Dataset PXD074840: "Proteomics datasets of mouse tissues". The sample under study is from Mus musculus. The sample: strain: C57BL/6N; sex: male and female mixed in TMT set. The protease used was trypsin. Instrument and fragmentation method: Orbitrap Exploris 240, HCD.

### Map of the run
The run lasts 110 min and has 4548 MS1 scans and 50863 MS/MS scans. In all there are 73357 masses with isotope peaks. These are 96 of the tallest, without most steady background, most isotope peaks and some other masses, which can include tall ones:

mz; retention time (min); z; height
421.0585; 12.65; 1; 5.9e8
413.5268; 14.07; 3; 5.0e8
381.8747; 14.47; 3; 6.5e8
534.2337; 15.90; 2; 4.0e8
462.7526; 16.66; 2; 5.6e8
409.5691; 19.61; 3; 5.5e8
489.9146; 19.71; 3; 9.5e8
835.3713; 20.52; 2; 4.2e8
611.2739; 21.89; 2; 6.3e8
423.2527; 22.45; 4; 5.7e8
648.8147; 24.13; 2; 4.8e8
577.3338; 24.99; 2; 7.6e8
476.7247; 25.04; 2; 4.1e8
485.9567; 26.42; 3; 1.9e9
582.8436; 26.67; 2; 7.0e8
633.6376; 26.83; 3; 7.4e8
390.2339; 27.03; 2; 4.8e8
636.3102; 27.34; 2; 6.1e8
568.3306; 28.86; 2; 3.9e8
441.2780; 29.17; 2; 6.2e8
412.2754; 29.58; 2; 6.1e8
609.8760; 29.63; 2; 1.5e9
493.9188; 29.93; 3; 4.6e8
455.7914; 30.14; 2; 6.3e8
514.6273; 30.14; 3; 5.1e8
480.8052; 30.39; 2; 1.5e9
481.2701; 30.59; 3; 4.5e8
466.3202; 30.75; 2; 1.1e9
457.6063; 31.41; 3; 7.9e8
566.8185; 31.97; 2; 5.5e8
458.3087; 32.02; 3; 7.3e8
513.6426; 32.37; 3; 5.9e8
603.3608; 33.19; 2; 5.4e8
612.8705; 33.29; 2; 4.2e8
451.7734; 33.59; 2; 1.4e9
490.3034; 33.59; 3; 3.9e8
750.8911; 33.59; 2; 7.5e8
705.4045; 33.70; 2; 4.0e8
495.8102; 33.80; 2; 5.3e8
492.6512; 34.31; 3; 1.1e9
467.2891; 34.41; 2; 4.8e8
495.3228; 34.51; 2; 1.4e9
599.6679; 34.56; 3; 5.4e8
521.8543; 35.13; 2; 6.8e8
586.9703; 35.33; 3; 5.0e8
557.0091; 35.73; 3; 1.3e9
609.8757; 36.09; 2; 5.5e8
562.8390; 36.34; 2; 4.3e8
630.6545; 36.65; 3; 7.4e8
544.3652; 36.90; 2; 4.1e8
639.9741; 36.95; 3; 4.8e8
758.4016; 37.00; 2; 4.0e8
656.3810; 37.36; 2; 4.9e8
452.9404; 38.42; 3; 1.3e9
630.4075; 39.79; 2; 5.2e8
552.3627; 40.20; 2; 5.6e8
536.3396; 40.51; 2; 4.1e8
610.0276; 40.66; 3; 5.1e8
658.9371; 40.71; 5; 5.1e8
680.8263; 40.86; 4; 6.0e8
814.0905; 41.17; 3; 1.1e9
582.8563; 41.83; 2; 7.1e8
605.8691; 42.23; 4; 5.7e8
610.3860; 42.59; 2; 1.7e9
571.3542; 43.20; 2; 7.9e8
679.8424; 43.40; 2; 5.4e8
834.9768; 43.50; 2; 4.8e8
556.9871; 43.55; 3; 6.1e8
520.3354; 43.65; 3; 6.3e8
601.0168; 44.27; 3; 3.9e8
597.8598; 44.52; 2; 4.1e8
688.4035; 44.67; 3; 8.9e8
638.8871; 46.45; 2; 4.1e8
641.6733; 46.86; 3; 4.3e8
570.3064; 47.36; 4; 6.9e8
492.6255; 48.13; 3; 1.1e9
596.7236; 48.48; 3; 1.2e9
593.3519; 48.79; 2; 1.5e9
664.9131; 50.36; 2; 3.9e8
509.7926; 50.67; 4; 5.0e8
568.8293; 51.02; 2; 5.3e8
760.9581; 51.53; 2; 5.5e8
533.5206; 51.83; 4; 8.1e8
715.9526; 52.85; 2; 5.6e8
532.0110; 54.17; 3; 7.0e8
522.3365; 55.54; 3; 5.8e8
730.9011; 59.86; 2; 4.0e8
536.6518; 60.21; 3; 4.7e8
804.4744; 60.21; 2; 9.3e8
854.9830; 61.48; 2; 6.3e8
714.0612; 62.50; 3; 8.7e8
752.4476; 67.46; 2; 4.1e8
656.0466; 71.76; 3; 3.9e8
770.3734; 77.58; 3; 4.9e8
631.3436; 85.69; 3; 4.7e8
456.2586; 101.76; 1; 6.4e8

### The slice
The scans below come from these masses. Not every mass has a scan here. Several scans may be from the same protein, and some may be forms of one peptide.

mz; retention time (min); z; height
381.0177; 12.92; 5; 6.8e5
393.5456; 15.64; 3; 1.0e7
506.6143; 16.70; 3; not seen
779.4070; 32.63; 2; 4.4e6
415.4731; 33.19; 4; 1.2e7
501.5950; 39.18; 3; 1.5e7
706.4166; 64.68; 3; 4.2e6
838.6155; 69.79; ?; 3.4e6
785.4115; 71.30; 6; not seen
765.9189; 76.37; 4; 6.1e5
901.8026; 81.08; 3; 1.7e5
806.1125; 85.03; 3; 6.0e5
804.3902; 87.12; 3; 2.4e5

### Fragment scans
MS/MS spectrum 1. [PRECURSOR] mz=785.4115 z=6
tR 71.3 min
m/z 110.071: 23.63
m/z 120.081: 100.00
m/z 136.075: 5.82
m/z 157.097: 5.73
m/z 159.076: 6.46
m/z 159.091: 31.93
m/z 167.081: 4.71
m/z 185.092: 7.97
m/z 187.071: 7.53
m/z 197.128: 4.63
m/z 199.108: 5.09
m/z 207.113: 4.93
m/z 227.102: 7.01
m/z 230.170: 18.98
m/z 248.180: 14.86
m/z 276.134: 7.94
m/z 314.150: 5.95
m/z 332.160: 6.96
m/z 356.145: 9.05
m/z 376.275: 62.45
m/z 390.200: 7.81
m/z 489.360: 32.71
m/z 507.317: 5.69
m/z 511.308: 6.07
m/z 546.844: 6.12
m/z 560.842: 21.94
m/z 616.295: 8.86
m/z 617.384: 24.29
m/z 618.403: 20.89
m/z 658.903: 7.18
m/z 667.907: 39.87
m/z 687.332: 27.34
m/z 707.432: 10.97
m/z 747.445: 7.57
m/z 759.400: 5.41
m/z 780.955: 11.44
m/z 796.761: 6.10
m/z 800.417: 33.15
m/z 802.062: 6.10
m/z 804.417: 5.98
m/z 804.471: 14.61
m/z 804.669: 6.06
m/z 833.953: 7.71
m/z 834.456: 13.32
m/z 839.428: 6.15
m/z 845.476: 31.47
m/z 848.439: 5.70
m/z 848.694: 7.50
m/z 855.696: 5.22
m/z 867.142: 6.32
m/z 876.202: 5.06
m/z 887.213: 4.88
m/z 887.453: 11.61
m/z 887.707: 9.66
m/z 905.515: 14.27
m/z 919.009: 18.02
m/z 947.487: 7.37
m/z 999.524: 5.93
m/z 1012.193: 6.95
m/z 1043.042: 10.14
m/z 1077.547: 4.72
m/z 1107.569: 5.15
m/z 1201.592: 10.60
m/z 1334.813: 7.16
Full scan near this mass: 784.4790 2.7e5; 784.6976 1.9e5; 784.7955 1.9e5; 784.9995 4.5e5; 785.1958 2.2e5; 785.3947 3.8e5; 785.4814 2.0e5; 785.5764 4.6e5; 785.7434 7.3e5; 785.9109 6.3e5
Candidate: (tmt)-FK(tmt)ETGVITPEEFVAAGDHLVHHC(cam)PTWQWATGEELK(tmt)
ID confidence: good, 90%
From: Ubiquitin-like-conjugating enzyme ATG3 (Atg3, Q9CPX6)
Peak labels: [(110.071, "imm H"), (120.081, "imm F"), (157.097, "int GV"), (159.076, "int TG"), (159.091, "imm W"), (187.071, "int GE"), (199.108, "int TP"), (227.102, "int PE"), (230.170, "tag ion"), (356.145, "int PEE"), (376.275, "y1"), (489.360, "y2"), (511.308, "b5^2"), (560.842, "b6^2"), (617.384, "b7^2"), (618.403, "y3"), (658.903, "b8-H2O^2"), (667.907, "b8^2"), (707.432, "b9-H2O^2"), (747.445, "y4"), (780.955, "b10^2"), (804.471, "y5"), (845.476, "b11^2"), (867.142, "b20^3"), (905.515, "y6"), (919.009, "b12^2"), (1334.813, "b8")]

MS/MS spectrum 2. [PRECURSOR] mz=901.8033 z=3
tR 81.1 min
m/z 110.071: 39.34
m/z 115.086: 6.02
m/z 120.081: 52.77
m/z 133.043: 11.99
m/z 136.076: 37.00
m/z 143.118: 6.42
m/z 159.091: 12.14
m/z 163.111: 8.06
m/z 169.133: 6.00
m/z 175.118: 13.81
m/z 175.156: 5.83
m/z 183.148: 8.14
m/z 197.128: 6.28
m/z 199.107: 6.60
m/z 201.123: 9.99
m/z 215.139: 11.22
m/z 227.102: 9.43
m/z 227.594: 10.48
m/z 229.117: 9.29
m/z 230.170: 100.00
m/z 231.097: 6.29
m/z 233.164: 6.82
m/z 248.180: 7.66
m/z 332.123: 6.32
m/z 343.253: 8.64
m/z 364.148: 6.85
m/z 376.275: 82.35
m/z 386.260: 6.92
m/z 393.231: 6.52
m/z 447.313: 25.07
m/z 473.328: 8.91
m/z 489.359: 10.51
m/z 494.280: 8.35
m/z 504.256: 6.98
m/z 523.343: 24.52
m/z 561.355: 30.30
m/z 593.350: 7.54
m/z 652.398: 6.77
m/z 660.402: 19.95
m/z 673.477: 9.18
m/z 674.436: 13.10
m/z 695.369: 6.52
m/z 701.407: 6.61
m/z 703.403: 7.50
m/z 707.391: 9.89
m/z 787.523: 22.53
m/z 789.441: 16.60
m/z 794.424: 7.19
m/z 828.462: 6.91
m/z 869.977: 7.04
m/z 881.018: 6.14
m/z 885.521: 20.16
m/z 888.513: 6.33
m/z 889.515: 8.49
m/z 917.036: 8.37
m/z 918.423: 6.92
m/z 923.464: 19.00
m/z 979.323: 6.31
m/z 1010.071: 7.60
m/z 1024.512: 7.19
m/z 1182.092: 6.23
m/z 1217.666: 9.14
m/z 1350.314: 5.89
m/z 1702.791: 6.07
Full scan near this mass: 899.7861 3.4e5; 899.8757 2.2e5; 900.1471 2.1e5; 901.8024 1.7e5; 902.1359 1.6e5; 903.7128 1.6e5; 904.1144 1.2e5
Candidate: (tmt)-YTVGGSETFDSLTDLVEHFK(tmt)
ID confidence: firm, 99%
From: Tyrosine-protein phosphatase non-receptor type 6 (Ptpn6, P29351)
Peak labels: [(110.071, "imm H"), (120.081, "imm F"), (136.076, "imm Y"), (197.128, "int LT-H2O"), (201.123, "int TV"), (215.139, "int LT"), (229.117, "int DL"), (230.170, "tag ion"), (231.097, "int ET"), (364.148, "int TFD"), (376.275, "y1"), (393.231, "b1"), (494.280, "b2"), (523.343, "y2"), (593.350, "b3"), (660.402, "y3"), (707.391, "b5"), (789.441, "y4"), (794.424, "b6"), (888.513, "y5"), (923.464, "b7"), (1024.512, "b8"), (1217.666, "y8"), (1702.791, "b14")]

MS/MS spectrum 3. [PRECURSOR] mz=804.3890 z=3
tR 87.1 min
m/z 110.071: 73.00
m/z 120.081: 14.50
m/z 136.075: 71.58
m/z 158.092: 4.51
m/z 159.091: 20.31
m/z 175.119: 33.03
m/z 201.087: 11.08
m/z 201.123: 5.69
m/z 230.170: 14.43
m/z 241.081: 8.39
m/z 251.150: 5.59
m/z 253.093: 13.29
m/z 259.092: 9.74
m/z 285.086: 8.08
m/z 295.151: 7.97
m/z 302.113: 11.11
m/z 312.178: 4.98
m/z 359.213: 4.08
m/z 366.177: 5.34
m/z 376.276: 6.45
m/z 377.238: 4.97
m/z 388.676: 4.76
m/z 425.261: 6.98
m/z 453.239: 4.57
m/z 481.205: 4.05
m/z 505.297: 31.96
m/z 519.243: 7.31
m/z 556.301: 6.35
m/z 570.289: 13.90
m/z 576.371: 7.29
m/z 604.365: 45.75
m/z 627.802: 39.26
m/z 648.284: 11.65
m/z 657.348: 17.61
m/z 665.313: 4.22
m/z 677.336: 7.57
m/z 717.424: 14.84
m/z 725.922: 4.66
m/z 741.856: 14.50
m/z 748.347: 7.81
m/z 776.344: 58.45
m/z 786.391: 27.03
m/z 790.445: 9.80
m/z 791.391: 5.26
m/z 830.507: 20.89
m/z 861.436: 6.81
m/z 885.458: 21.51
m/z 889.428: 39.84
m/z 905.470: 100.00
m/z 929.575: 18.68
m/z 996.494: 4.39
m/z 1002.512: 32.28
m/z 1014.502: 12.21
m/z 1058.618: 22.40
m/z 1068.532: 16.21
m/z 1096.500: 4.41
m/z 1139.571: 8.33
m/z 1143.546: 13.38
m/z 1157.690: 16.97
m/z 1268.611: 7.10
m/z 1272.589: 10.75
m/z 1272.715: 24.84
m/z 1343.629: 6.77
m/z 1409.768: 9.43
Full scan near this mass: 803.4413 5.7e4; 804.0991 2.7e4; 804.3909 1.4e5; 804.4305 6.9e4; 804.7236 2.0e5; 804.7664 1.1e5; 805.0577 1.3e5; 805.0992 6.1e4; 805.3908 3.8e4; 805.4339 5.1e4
Candidate: (tmt)-FQVWDYAEEEVETMLHR
ID confidence: firm, 99%
From: 5-hydroxymethyl-dUMP N-hydrolase (Dnph1, Q80VJ3)
Peak labels: [(110.071, "imm H"), (120.081, "imm F"), (136.075, "imm Y"), (158.092, "y1-NH3"), (159.091, "imm W"), (175.119, "y1"), (201.087, "int AE"), (230.170, "tag ion"), (241.081, "int EE-H2O"), (251.150, "int LH"), (259.092, "int EE"), (295.151, "y2-NH3"), (302.113, "int WD"), (312.178, "y2"), (377.238, "b1"), (425.261, "y3"), (505.297, "b2"), (556.301, "y4"), (576.371, "a3"), (604.365, "b3"), (657.348, "y5"), (786.391, "y6"), (790.445, "b4"), (885.458, "y7"), (905.470, "b5"), (996.494, "y8-H2O"), (1014.502, "y8"), (1068.532, "b6"), (1139.571, "b7"), (1143.546, "y9"), (1268.611, "b8"), (1272.589, "y10"), (1343.629, "y11")]
Probably mixed in: (tmt)-EC(cam)EQILHDVEVLSSLALAR (3+), giving b2 519.243, b3 648.284, y7 717.424, b4 776.344, y8 830.507, b5 889.428, y9 929.575, b6 1002.512, y10 1058.618, y11 1157.690, y12 1272.715, y13 1409.768

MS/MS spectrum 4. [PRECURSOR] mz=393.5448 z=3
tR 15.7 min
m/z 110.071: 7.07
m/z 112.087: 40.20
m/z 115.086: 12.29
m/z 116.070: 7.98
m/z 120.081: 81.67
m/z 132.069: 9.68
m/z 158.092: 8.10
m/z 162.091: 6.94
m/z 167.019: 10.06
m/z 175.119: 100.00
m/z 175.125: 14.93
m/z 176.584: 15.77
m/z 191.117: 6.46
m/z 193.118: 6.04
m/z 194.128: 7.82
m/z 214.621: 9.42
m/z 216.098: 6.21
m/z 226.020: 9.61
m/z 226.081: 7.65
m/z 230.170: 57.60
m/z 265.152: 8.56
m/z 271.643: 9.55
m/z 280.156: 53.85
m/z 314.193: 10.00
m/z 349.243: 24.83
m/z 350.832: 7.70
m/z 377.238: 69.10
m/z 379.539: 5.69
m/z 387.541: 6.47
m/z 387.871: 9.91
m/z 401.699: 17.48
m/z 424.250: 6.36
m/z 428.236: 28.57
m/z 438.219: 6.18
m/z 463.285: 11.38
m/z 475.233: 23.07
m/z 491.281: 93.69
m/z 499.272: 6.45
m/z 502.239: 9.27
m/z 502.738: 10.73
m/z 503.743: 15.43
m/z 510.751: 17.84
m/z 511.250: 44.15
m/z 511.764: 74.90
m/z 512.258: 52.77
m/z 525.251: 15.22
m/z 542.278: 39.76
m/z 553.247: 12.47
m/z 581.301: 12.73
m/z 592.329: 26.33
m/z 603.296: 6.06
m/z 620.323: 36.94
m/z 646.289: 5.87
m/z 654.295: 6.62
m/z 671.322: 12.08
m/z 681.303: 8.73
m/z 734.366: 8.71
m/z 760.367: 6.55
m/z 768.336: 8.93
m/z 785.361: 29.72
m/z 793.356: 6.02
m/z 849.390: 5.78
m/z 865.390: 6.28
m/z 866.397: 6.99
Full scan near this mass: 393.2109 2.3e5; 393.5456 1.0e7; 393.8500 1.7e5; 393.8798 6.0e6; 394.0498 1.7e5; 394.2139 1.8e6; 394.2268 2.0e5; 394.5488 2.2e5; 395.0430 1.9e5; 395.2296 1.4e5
Candidate: (tmt)-FNENNRR
ID confidence: firm, 98%
From: Galectin-3 (Lgals3, P16110)
Peak labels: [(112.087, "imm R-NH3"), (120.081, "imm F"), (158.092, "y1-NH3"), (175.119, "y1"), (214.621, "y3-NH3^2"), (230.170, "tag ion"), (271.643, "y4-NH3^2"), (280.156, "y4^2"), (314.193, "y2-NH3"), (349.243, "a1"), (377.238, "b1"), (387.541, "precursor-H2O^3"), (387.871, "precursor-NH3^3"), (401.699, "y6^2"), (428.236, "y3-NH3"), (463.285, "a2"), (491.281, "b2"), (542.278, "y4-NH3"), (592.329, "a3"), (603.296, "b3-NH3"), (620.323, "b3"), (671.322, "y5-NH3"), (734.366, "b4"), (785.361, "y6-NH3")]

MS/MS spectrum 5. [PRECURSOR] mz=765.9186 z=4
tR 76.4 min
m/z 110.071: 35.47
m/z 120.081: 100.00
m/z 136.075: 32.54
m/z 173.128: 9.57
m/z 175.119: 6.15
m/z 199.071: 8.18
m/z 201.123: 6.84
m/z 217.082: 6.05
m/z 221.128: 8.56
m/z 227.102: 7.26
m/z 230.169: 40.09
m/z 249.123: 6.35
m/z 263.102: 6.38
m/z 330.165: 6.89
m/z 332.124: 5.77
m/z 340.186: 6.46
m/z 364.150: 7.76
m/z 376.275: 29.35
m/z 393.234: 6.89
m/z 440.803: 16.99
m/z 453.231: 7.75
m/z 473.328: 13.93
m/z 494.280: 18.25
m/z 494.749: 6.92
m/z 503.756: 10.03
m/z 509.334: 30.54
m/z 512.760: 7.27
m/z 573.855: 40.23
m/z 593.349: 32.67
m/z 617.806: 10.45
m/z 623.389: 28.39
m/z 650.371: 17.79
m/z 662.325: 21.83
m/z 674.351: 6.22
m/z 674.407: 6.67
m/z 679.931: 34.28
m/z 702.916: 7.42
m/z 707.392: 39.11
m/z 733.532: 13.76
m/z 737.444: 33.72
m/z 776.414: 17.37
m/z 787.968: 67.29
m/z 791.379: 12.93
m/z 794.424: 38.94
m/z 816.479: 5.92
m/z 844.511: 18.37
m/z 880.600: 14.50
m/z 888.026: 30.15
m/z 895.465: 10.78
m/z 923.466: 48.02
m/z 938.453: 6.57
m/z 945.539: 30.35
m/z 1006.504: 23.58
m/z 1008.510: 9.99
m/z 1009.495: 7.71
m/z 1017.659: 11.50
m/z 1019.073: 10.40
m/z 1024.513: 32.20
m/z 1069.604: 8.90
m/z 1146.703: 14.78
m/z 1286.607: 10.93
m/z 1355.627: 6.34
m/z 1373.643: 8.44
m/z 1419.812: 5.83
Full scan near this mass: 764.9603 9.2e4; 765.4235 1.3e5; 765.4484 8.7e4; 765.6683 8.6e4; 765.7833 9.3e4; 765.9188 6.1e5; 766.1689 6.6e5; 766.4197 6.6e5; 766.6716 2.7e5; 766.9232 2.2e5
Compared with scan 2, the neutral mass is about 357.26 Da heavier. Shared peaks include scan 2's b1, b2, b3, b5, b6, b7, b8 and y1. Moved by the same mass: that scan's y2 to 880.600 (y3 here), y3 to 1017.659 (y4 here), y4 to 1146.703 (y5 here).
Candidate: (tmt)-YTVGGSETFDSLTDLVEHFK(tmt)K(tmt)
ID confidence: firm, 99%
From: Tyrosine-protein phosphatase non-receptor type 6 (Ptpn6, P29351)
Peak labels: [(110.071, "imm H"), (120.081, "imm F"), (136.075, "imm Y"), (173.128, "int TV-CO"), (199.071, "int SE-H2O"), (201.123, "int TV"), (217.082, "int SE"), (221.128, "int TF-CO"), (230.169, "tag ion"), (249.123, "int TF"), (263.102, "int FD"), (330.165, "int LTD"), (364.150, "int TFD"), (376.275, "y1"), (393.234, "b1"), (440.803, "y3^2"), (494.280, "b2"), (509.334, "y4^2"), (573.855, "y5^2"), (593.349, "b3"), (623.389, "y6^2"), (650.371, "b4"), (679.931, "y7^2"), (707.392, "b5"), (733.532, "y2"), (737.444, "y8^2"), (776.414, "b6-H2O"), (787.968, "y9^2"), (794.424, "b6"), (844.511, "y10^2"), (880.600, "y3"), (888.026, "y11^2"), (895.465, "a7"), (923.466, "b7"), (945.539, "y12^2"), (1006.504, "b8-H2O"), (1017.659, "y4"), (1019.073, "y13^2"), (1024.513, "b8"), (1069.604, "y14^2"), (1146.703, "y5"), (1286.607, "b10"), (1355.627, "b11-H2O"), (1373.643, "b11")]

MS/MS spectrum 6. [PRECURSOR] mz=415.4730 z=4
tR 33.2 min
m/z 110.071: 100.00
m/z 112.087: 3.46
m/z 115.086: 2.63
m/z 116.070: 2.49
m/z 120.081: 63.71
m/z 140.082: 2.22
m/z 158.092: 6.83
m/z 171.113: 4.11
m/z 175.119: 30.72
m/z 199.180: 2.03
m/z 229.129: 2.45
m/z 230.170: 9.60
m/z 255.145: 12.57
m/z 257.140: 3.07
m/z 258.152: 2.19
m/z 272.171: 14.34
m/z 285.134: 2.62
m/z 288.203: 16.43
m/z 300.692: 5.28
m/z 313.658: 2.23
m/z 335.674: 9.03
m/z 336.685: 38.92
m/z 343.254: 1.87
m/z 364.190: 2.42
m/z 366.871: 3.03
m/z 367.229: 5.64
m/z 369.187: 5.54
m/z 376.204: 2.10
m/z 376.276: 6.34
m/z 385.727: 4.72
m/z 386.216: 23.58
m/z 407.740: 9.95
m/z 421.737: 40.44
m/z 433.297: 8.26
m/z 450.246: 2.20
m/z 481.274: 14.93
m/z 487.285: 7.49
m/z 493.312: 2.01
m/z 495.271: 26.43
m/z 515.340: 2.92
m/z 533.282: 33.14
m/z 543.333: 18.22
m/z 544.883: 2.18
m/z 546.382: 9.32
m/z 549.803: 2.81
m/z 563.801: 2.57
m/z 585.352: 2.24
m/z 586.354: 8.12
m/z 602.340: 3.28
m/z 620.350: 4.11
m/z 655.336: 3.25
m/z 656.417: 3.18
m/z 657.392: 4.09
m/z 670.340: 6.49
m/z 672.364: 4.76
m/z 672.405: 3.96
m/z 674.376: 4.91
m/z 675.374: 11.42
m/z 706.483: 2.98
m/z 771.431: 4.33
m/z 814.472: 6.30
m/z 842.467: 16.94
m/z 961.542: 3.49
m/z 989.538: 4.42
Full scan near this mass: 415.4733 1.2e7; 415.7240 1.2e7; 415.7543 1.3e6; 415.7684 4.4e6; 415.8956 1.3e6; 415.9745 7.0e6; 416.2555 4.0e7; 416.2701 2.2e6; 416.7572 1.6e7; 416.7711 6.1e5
Candidate: (tmt)-RGNDVAFHFNPR
ID confidence: firm, 99%
From: Galectin-3 (Lgals3, P16110)
Peak labels: [(110.071, "imm H"), (112.087, "imm R-NH3"), (120.081, "imm F"), (158.092, "y1-NH3"), (171.113, "int VA"), (175.119, "y1"), (230.170, "tag ion"), (255.145, "y2-NH3"), (257.140, "int FH-CO"), (272.171, "y2"), (285.134, "int FH"), (335.674, "y5^2"), (336.685, "b4^2"), (369.187, "y3-NH3"), (376.204, "b8^3"), (386.216, "y3"), (421.737, "b6^2"), (495.271, "b7^2"), (533.282, "y4"), (563.801, "b8^2"), (655.336, "b4-NH3"), (670.340, "y5"), (672.364, "b4"), (771.431, "b5"), (814.472, "a6"), (842.467, "b6"), (961.542, "a7"), (989.538, "b7")]

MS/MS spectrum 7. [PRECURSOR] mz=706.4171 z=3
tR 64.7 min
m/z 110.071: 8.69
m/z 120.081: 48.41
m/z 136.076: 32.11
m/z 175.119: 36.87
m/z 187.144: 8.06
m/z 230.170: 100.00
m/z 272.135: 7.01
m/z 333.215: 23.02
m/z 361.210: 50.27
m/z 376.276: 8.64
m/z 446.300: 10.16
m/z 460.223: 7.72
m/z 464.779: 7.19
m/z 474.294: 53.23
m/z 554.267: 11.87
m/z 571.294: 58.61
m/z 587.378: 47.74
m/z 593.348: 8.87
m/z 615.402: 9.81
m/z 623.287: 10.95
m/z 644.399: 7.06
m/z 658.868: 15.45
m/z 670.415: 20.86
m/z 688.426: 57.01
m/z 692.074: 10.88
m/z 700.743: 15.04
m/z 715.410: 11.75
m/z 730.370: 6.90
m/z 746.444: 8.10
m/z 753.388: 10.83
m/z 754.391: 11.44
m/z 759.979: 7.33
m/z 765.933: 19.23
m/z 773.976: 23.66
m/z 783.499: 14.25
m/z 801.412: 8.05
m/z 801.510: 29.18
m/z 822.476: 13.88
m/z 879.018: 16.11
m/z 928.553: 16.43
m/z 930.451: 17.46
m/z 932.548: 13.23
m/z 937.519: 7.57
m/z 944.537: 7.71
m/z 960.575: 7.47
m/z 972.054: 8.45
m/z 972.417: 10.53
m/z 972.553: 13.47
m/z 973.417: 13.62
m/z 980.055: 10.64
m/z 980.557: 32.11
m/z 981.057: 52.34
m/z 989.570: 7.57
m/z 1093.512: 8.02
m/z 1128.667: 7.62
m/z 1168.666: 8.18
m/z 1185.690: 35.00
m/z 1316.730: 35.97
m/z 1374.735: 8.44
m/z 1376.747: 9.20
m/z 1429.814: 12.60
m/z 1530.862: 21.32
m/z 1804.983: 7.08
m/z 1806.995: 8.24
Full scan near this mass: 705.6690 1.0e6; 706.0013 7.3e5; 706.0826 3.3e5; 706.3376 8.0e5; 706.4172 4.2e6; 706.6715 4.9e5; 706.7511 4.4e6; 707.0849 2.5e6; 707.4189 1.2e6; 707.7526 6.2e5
Candidate: (tmt)-MLITIMGTVK(tmt)PNANR
ID confidence: firm, 99%
From: Galectin-3 (Lgals3, P16110)
Peak labels: [(175.119, "y1"), (230.170, "tag ion"), (272.135, "y2-NH3"), (333.215, "a1"), (361.210, "b1"), (446.300, "a2"), (464.779, "y6^2"), (474.294, "b2"), (554.267, "y5-NH3"), (571.294, "y5"), (587.378, "b3"), (593.348, "y9^2"), (615.402, "int GTVK(tmt)"), (658.868, "y10^2"), (670.415, "b4-H2O"), (688.426, "b4"), (700.743, "precursor-NH3^3"), (715.410, "y11^2"), (765.933, "y12^2"), (773.976, "b10^2"), (783.499, "b5-H2O"), (801.510, "b5"), (822.476, "y13^2"), (879.018, "y14^2"), (928.553, "y6"), (932.548, "b6"), (989.570, "b7"), (1128.667, "y8"), (1168.666, "y9-NH3"), (1185.690, "y9"), (1316.730, "y10"), (1429.814, "y11"), (1530.862, "y12")]

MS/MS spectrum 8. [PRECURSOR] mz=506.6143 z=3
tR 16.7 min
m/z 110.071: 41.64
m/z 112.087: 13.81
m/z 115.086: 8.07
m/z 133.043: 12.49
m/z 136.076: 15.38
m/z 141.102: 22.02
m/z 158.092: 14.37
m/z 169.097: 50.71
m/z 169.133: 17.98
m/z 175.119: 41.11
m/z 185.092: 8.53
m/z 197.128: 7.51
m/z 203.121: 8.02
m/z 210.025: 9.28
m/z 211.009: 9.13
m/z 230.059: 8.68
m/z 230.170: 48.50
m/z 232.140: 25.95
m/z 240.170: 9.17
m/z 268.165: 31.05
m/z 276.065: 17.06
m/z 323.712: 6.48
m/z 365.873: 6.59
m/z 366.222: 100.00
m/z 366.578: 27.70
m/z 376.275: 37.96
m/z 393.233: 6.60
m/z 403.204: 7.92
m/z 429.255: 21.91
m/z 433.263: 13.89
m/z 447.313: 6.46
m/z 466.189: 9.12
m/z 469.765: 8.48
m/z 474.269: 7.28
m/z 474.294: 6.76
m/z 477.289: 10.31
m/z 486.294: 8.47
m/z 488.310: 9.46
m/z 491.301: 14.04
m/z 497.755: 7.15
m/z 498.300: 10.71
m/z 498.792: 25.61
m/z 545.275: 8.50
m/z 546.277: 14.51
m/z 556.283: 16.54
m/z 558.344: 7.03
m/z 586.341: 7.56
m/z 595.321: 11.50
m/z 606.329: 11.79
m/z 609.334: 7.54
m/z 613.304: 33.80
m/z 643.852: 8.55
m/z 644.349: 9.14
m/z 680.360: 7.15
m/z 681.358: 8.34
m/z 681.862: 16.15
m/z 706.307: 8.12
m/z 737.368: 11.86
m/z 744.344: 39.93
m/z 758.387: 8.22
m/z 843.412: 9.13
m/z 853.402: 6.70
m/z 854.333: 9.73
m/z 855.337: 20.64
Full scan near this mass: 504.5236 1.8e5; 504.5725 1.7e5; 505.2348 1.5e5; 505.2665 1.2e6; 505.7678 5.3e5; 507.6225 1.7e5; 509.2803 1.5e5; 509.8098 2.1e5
Candidate: unidentified

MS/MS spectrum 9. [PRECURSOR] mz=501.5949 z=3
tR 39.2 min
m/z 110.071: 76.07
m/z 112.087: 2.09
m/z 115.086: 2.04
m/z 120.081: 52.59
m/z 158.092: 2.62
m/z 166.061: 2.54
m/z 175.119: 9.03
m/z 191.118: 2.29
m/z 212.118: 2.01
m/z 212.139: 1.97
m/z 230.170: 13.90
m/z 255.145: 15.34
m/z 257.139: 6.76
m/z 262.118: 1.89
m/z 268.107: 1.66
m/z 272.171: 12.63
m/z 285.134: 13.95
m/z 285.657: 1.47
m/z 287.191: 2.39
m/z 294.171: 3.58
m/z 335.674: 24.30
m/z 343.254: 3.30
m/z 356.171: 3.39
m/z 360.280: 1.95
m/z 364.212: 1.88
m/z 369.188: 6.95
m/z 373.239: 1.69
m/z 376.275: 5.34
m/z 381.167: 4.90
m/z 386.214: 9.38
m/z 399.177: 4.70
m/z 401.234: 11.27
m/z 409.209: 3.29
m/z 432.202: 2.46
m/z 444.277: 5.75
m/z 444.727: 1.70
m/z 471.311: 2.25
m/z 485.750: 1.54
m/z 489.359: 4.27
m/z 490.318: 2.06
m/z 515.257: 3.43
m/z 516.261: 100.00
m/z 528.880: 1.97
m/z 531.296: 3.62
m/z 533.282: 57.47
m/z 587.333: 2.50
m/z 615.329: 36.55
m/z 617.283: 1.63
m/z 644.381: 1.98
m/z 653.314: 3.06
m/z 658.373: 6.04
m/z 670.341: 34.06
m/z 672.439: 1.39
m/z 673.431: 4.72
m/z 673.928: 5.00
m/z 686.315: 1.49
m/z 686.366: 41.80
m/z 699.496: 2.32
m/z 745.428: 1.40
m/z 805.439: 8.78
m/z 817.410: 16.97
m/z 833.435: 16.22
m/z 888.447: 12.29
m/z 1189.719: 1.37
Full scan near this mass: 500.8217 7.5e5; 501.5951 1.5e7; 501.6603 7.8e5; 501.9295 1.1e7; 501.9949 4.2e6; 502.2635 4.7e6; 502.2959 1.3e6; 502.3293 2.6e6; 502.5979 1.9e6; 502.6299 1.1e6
Relative to scan 6, the neutral mass is about 156.10 Da lighter. The peaks in common include scan 6's y1, y2, y3, y4, y5 and y5^2. Shifted by that mass, divided by the ion's charge: scan 6's b4 to 516.261 (b3 here), b5 to 615.329 (b4 here), b6 to 686.366 (b5 here), b7 to 833.435 (b6 here), b8^2 to 485.750 (b7^2 here).
Candidate: (tmt)-GNDVAFHFNPR
ID confidence: firm, 99%
From: Galectin-3 (Lgals3, P16110)
Peak labels: [(110.071, "imm H"), (112.087, "imm R-NH3"), (120.081, "imm F"), (158.092, "y1-NH3"), (175.119, "y1"), (230.170, "tag ion"), (255.145, "y2-NH3"), (257.139, "int FH-CO"), (262.118, "int FN"), (272.171, "y2"), (285.134, "int FH"), (287.191, "b1"), (335.674, "y5^2"), (356.171, "int AFH"), (369.188, "y3-NH3"), (373.239, "a2"), (386.214, "y3"), (399.177, "int HFN"), (401.234, "b2"), (409.209, "y6^2"), (432.202, "int FHF"), (444.727, "y7^2"), (485.750, "b7^2"), (516.261, "b3"), (533.282, "y4"), (587.333, "a4"), (615.329, "b4"), (653.314, "y5-NH3"), (658.373, "a5"), (670.341, "y5"), (686.366, "b5"), (805.439, "a6"), (817.410, "y6"), (833.435, "b6"), (888.447, "y7")]

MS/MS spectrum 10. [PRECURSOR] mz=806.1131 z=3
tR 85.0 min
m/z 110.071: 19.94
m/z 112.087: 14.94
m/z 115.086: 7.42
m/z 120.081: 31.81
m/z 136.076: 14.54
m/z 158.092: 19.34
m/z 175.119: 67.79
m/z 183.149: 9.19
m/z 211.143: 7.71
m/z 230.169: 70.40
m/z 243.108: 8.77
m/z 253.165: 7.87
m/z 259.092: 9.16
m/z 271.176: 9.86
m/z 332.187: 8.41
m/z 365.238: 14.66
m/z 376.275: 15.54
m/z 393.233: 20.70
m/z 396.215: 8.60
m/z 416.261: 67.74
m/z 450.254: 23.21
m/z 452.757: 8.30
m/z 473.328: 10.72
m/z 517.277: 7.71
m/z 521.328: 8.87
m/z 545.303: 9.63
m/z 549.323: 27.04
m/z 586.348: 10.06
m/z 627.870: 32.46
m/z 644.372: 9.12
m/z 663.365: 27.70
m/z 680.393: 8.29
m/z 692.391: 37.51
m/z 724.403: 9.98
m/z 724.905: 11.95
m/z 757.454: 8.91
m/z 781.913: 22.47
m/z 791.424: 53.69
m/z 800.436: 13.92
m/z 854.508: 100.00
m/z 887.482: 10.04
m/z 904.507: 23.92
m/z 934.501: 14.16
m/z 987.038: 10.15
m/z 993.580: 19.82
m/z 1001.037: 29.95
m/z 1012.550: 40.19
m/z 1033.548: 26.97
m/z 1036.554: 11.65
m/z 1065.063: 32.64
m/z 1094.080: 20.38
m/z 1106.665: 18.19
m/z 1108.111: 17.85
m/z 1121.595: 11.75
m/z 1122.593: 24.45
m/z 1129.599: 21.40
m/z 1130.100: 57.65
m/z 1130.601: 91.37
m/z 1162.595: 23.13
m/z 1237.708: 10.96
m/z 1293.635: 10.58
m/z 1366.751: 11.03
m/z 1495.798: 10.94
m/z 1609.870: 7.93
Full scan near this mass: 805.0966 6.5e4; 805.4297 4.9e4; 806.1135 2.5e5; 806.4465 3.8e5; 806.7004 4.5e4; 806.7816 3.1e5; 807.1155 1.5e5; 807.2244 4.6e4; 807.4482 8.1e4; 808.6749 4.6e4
Candidate: (tmt)-YGVNQLEEMLRPLVEAGLR
ID confidence: firm, 99%
From: Delta-aminolevulinic acid dehydratase (Alad, P10518)
Peak labels: [(112.087, "imm R-NH3"), (136.076, "imm Y"), (158.092, "y1-NH3"), (175.119, "y1"), (183.149, "int PL-CO"), (211.143, "int PL"), (230.169, "tag ion"), (243.108, "int NQ"), (259.092, "int EE"), (271.176, "y2-NH3"), (365.238, "a1"), (393.233, "b1"), (416.261, "y4"), (450.254, "b2"), (521.328, "a3"), (545.303, "y5"), (549.323, "b3"), (627.870, "y11^2"), (644.372, "y6"), (663.365, "b4"), (692.391, "y12^2"), (757.454, "y7"), (781.913, "b11^2"), (791.424, "b5"), (800.436, "precursor-NH3^3"), (854.508, "y8"), (887.482, "b6-NH3"), (904.507, "b6"), (934.501, "y16^2"), (993.580, "y9-NH3"), (1001.037, "b15^2"), (1012.550, "y18^2"), (1033.548, "b7"), (1036.554, "b16^2"), (1065.063, "b17^2"), (1106.665, "y10-NH3"), (1162.595, "b8"), (1237.708, "y11-NH3"), (1293.635, "b9"), (1366.751, "y12-NH3"), (1495.798, "y13-NH3")]

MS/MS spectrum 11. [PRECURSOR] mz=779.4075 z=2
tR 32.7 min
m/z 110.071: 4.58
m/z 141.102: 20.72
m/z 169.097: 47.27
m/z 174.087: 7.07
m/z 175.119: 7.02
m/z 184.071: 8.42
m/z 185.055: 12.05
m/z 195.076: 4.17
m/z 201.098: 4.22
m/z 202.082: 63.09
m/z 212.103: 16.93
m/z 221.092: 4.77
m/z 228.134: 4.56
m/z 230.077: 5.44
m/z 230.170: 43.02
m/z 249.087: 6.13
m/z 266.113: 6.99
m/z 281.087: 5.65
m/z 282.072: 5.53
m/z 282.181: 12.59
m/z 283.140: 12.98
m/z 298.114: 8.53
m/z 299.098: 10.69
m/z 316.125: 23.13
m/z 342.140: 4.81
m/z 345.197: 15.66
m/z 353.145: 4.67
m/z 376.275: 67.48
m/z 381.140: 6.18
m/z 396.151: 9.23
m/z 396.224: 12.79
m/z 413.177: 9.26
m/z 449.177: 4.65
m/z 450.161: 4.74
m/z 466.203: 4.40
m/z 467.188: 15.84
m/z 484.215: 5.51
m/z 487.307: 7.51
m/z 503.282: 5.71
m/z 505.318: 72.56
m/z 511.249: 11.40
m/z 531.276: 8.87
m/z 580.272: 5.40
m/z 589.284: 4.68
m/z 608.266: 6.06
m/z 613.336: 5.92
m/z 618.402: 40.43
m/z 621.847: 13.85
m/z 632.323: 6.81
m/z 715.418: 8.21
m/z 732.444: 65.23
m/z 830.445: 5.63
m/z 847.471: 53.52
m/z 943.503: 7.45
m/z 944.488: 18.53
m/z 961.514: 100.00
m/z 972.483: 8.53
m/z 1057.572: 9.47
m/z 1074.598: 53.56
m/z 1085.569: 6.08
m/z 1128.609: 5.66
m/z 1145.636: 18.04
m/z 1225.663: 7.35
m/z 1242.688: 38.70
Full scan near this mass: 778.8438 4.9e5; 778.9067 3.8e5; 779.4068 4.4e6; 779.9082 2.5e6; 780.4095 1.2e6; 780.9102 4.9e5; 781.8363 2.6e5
Candidate: NSNPALNDNLEK(tmt)
ID confidence: firm, 99%
From: Chloride intracellular channel protein 1 (Clic1, Q9Z1Q5)
Peak labels: [(141.102, "int PA-CO"), (169.097, "int PA"), (174.087, "a2"), (184.071, "b2-H2O"), (185.055, "b2-NH3"), (202.082, "b2"), (212.103, "int NP"), (228.134, "int LN"), (230.077, "int ND"), (230.170, "tag ion"), (282.181, "int PAL"), (283.140, "int NPA"), (298.114, "b3-H2O"), (299.098, "b3-NH3"), (316.125, "b3"), (376.275, "y1"), (396.151, "b4-NH3"), (396.224, "int NPAL"), (413.177, "b4"), (466.203, "b5-H2O"), (467.188, "b5-NH3"), (484.215, "b5"), (487.307, "y2-H2O"), (505.318, "y2"), (511.249, "int PALND"), (580.272, "b6-NH3"), (613.336, "y9-NH3^2"), (618.402, "y3"), (621.847, "y9^2"), (715.418, "y4-NH3"), (732.444, "y4"), (830.445, "y5-NH3"), (847.471, "y5"), (943.503, "y6-H2O"), (944.488, "y6-NH3"), (961.514, "y6"), (1057.572, "y7-NH3"), (1074.598, "y7"), (1128.609, "y8-NH3"), (1145.636, "y8"), (1225.663, "y9-NH3"), (1242.688, "y9")]

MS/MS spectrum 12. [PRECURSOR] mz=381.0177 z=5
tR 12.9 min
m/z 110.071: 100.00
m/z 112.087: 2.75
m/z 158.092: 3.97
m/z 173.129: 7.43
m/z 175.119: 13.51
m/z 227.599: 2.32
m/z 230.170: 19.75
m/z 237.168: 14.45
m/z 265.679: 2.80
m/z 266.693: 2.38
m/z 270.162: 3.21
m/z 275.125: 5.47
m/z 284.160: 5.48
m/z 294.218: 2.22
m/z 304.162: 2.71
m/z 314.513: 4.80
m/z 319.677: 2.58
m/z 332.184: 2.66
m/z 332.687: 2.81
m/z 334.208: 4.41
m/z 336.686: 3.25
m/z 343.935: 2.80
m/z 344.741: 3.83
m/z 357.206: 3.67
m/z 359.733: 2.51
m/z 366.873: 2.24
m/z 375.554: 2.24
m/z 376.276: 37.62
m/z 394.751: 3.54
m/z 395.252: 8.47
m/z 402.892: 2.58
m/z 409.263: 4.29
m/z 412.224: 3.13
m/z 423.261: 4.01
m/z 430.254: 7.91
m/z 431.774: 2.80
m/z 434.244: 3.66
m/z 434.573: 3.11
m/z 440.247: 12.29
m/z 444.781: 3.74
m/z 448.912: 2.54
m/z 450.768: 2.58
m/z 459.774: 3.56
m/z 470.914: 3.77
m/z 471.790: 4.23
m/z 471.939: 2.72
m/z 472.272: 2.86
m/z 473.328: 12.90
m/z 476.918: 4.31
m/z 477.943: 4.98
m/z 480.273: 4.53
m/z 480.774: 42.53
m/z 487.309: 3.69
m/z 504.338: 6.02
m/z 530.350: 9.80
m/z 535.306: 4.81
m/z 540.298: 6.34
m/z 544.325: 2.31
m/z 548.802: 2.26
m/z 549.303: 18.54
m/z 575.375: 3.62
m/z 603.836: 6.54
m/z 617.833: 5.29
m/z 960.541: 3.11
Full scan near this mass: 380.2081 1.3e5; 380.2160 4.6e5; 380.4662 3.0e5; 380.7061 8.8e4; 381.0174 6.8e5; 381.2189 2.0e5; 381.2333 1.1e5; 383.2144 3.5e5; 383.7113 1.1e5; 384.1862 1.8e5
Candidate: (tmt)-K(tmt)EEDHHHGPK(tmt)
ID confidence: firm, 99%
From: Interferon-activable protein 204 (Ifi204, P0DOV2)
Peak labels: [(110.071, "imm H"), (230.170, "tag ion"), (237.168, "y2^2"), (265.679, "y3^2"), (275.125, "int HH"), (294.218, "b1^2"), (314.513, "y6^3"), (334.208, "y4^2"), (376.276, "y1"), (412.224, "b6^3"), (423.261, "b3^2"), (473.328, "y2"), (476.918, "b8^3"), (480.774, "b4^2"), (530.350, "y3"), (540.298, "b5-H2O^2"), (549.303, "b5^2"), (617.833, "b6^2"), (960.541, "b4")]

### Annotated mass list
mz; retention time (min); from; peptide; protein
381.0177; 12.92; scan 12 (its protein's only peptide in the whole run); (tmt)-K(tmt)EEDHHHGPK(tmt); Ifi204 (rests on one peptide)
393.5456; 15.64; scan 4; (tmt)-FNENNRR; Lgals3
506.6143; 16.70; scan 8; unlabelled; -
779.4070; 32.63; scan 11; NSNPALNDNLEK(tmt); Clic1
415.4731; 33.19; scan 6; (tmt)-RGNDVAFHFNPR; Lgals3
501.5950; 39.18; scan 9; (tmt)-GNDVAFHFNPR; Lgals3
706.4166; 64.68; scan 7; (tmt)-MLITIMGTVK(tmt)PNANR; Lgals3
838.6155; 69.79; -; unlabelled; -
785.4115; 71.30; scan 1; (tmt)-FK(tmt)ETGVITPEEFVAAGDHLVHHC(cam)PTWQWATGEELK(tmt); Atg3
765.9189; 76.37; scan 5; (tmt)-YTVGGSETFDSLTDLVEHFK(tmt)K(tmt); Ptpn6
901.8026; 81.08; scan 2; (tmt)-YTVGGSETFDSLTDLVEHFK(tmt); Ptpn6
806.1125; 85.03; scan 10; (tmt)-YGVNQLEEMLRPLVEAGLR; Alad
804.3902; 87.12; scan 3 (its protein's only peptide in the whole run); (tmt)-FQVWDYAEEEVETMLHR; Dnph1 (rests on one peptide)

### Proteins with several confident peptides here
- Scans 2 and 5: 2 peptides of Tyrosine-protein phosphatase non-receptor type 6 (Ptpn6, P29351). These scans cover residues 176-196 of its 595 residues.
- Scans 4, 6, 7 and 9: 4 peptides of Galectin-3 (Lgals3, P16110). These scans cover residues 144-158 and 165-183 of its 264 residues.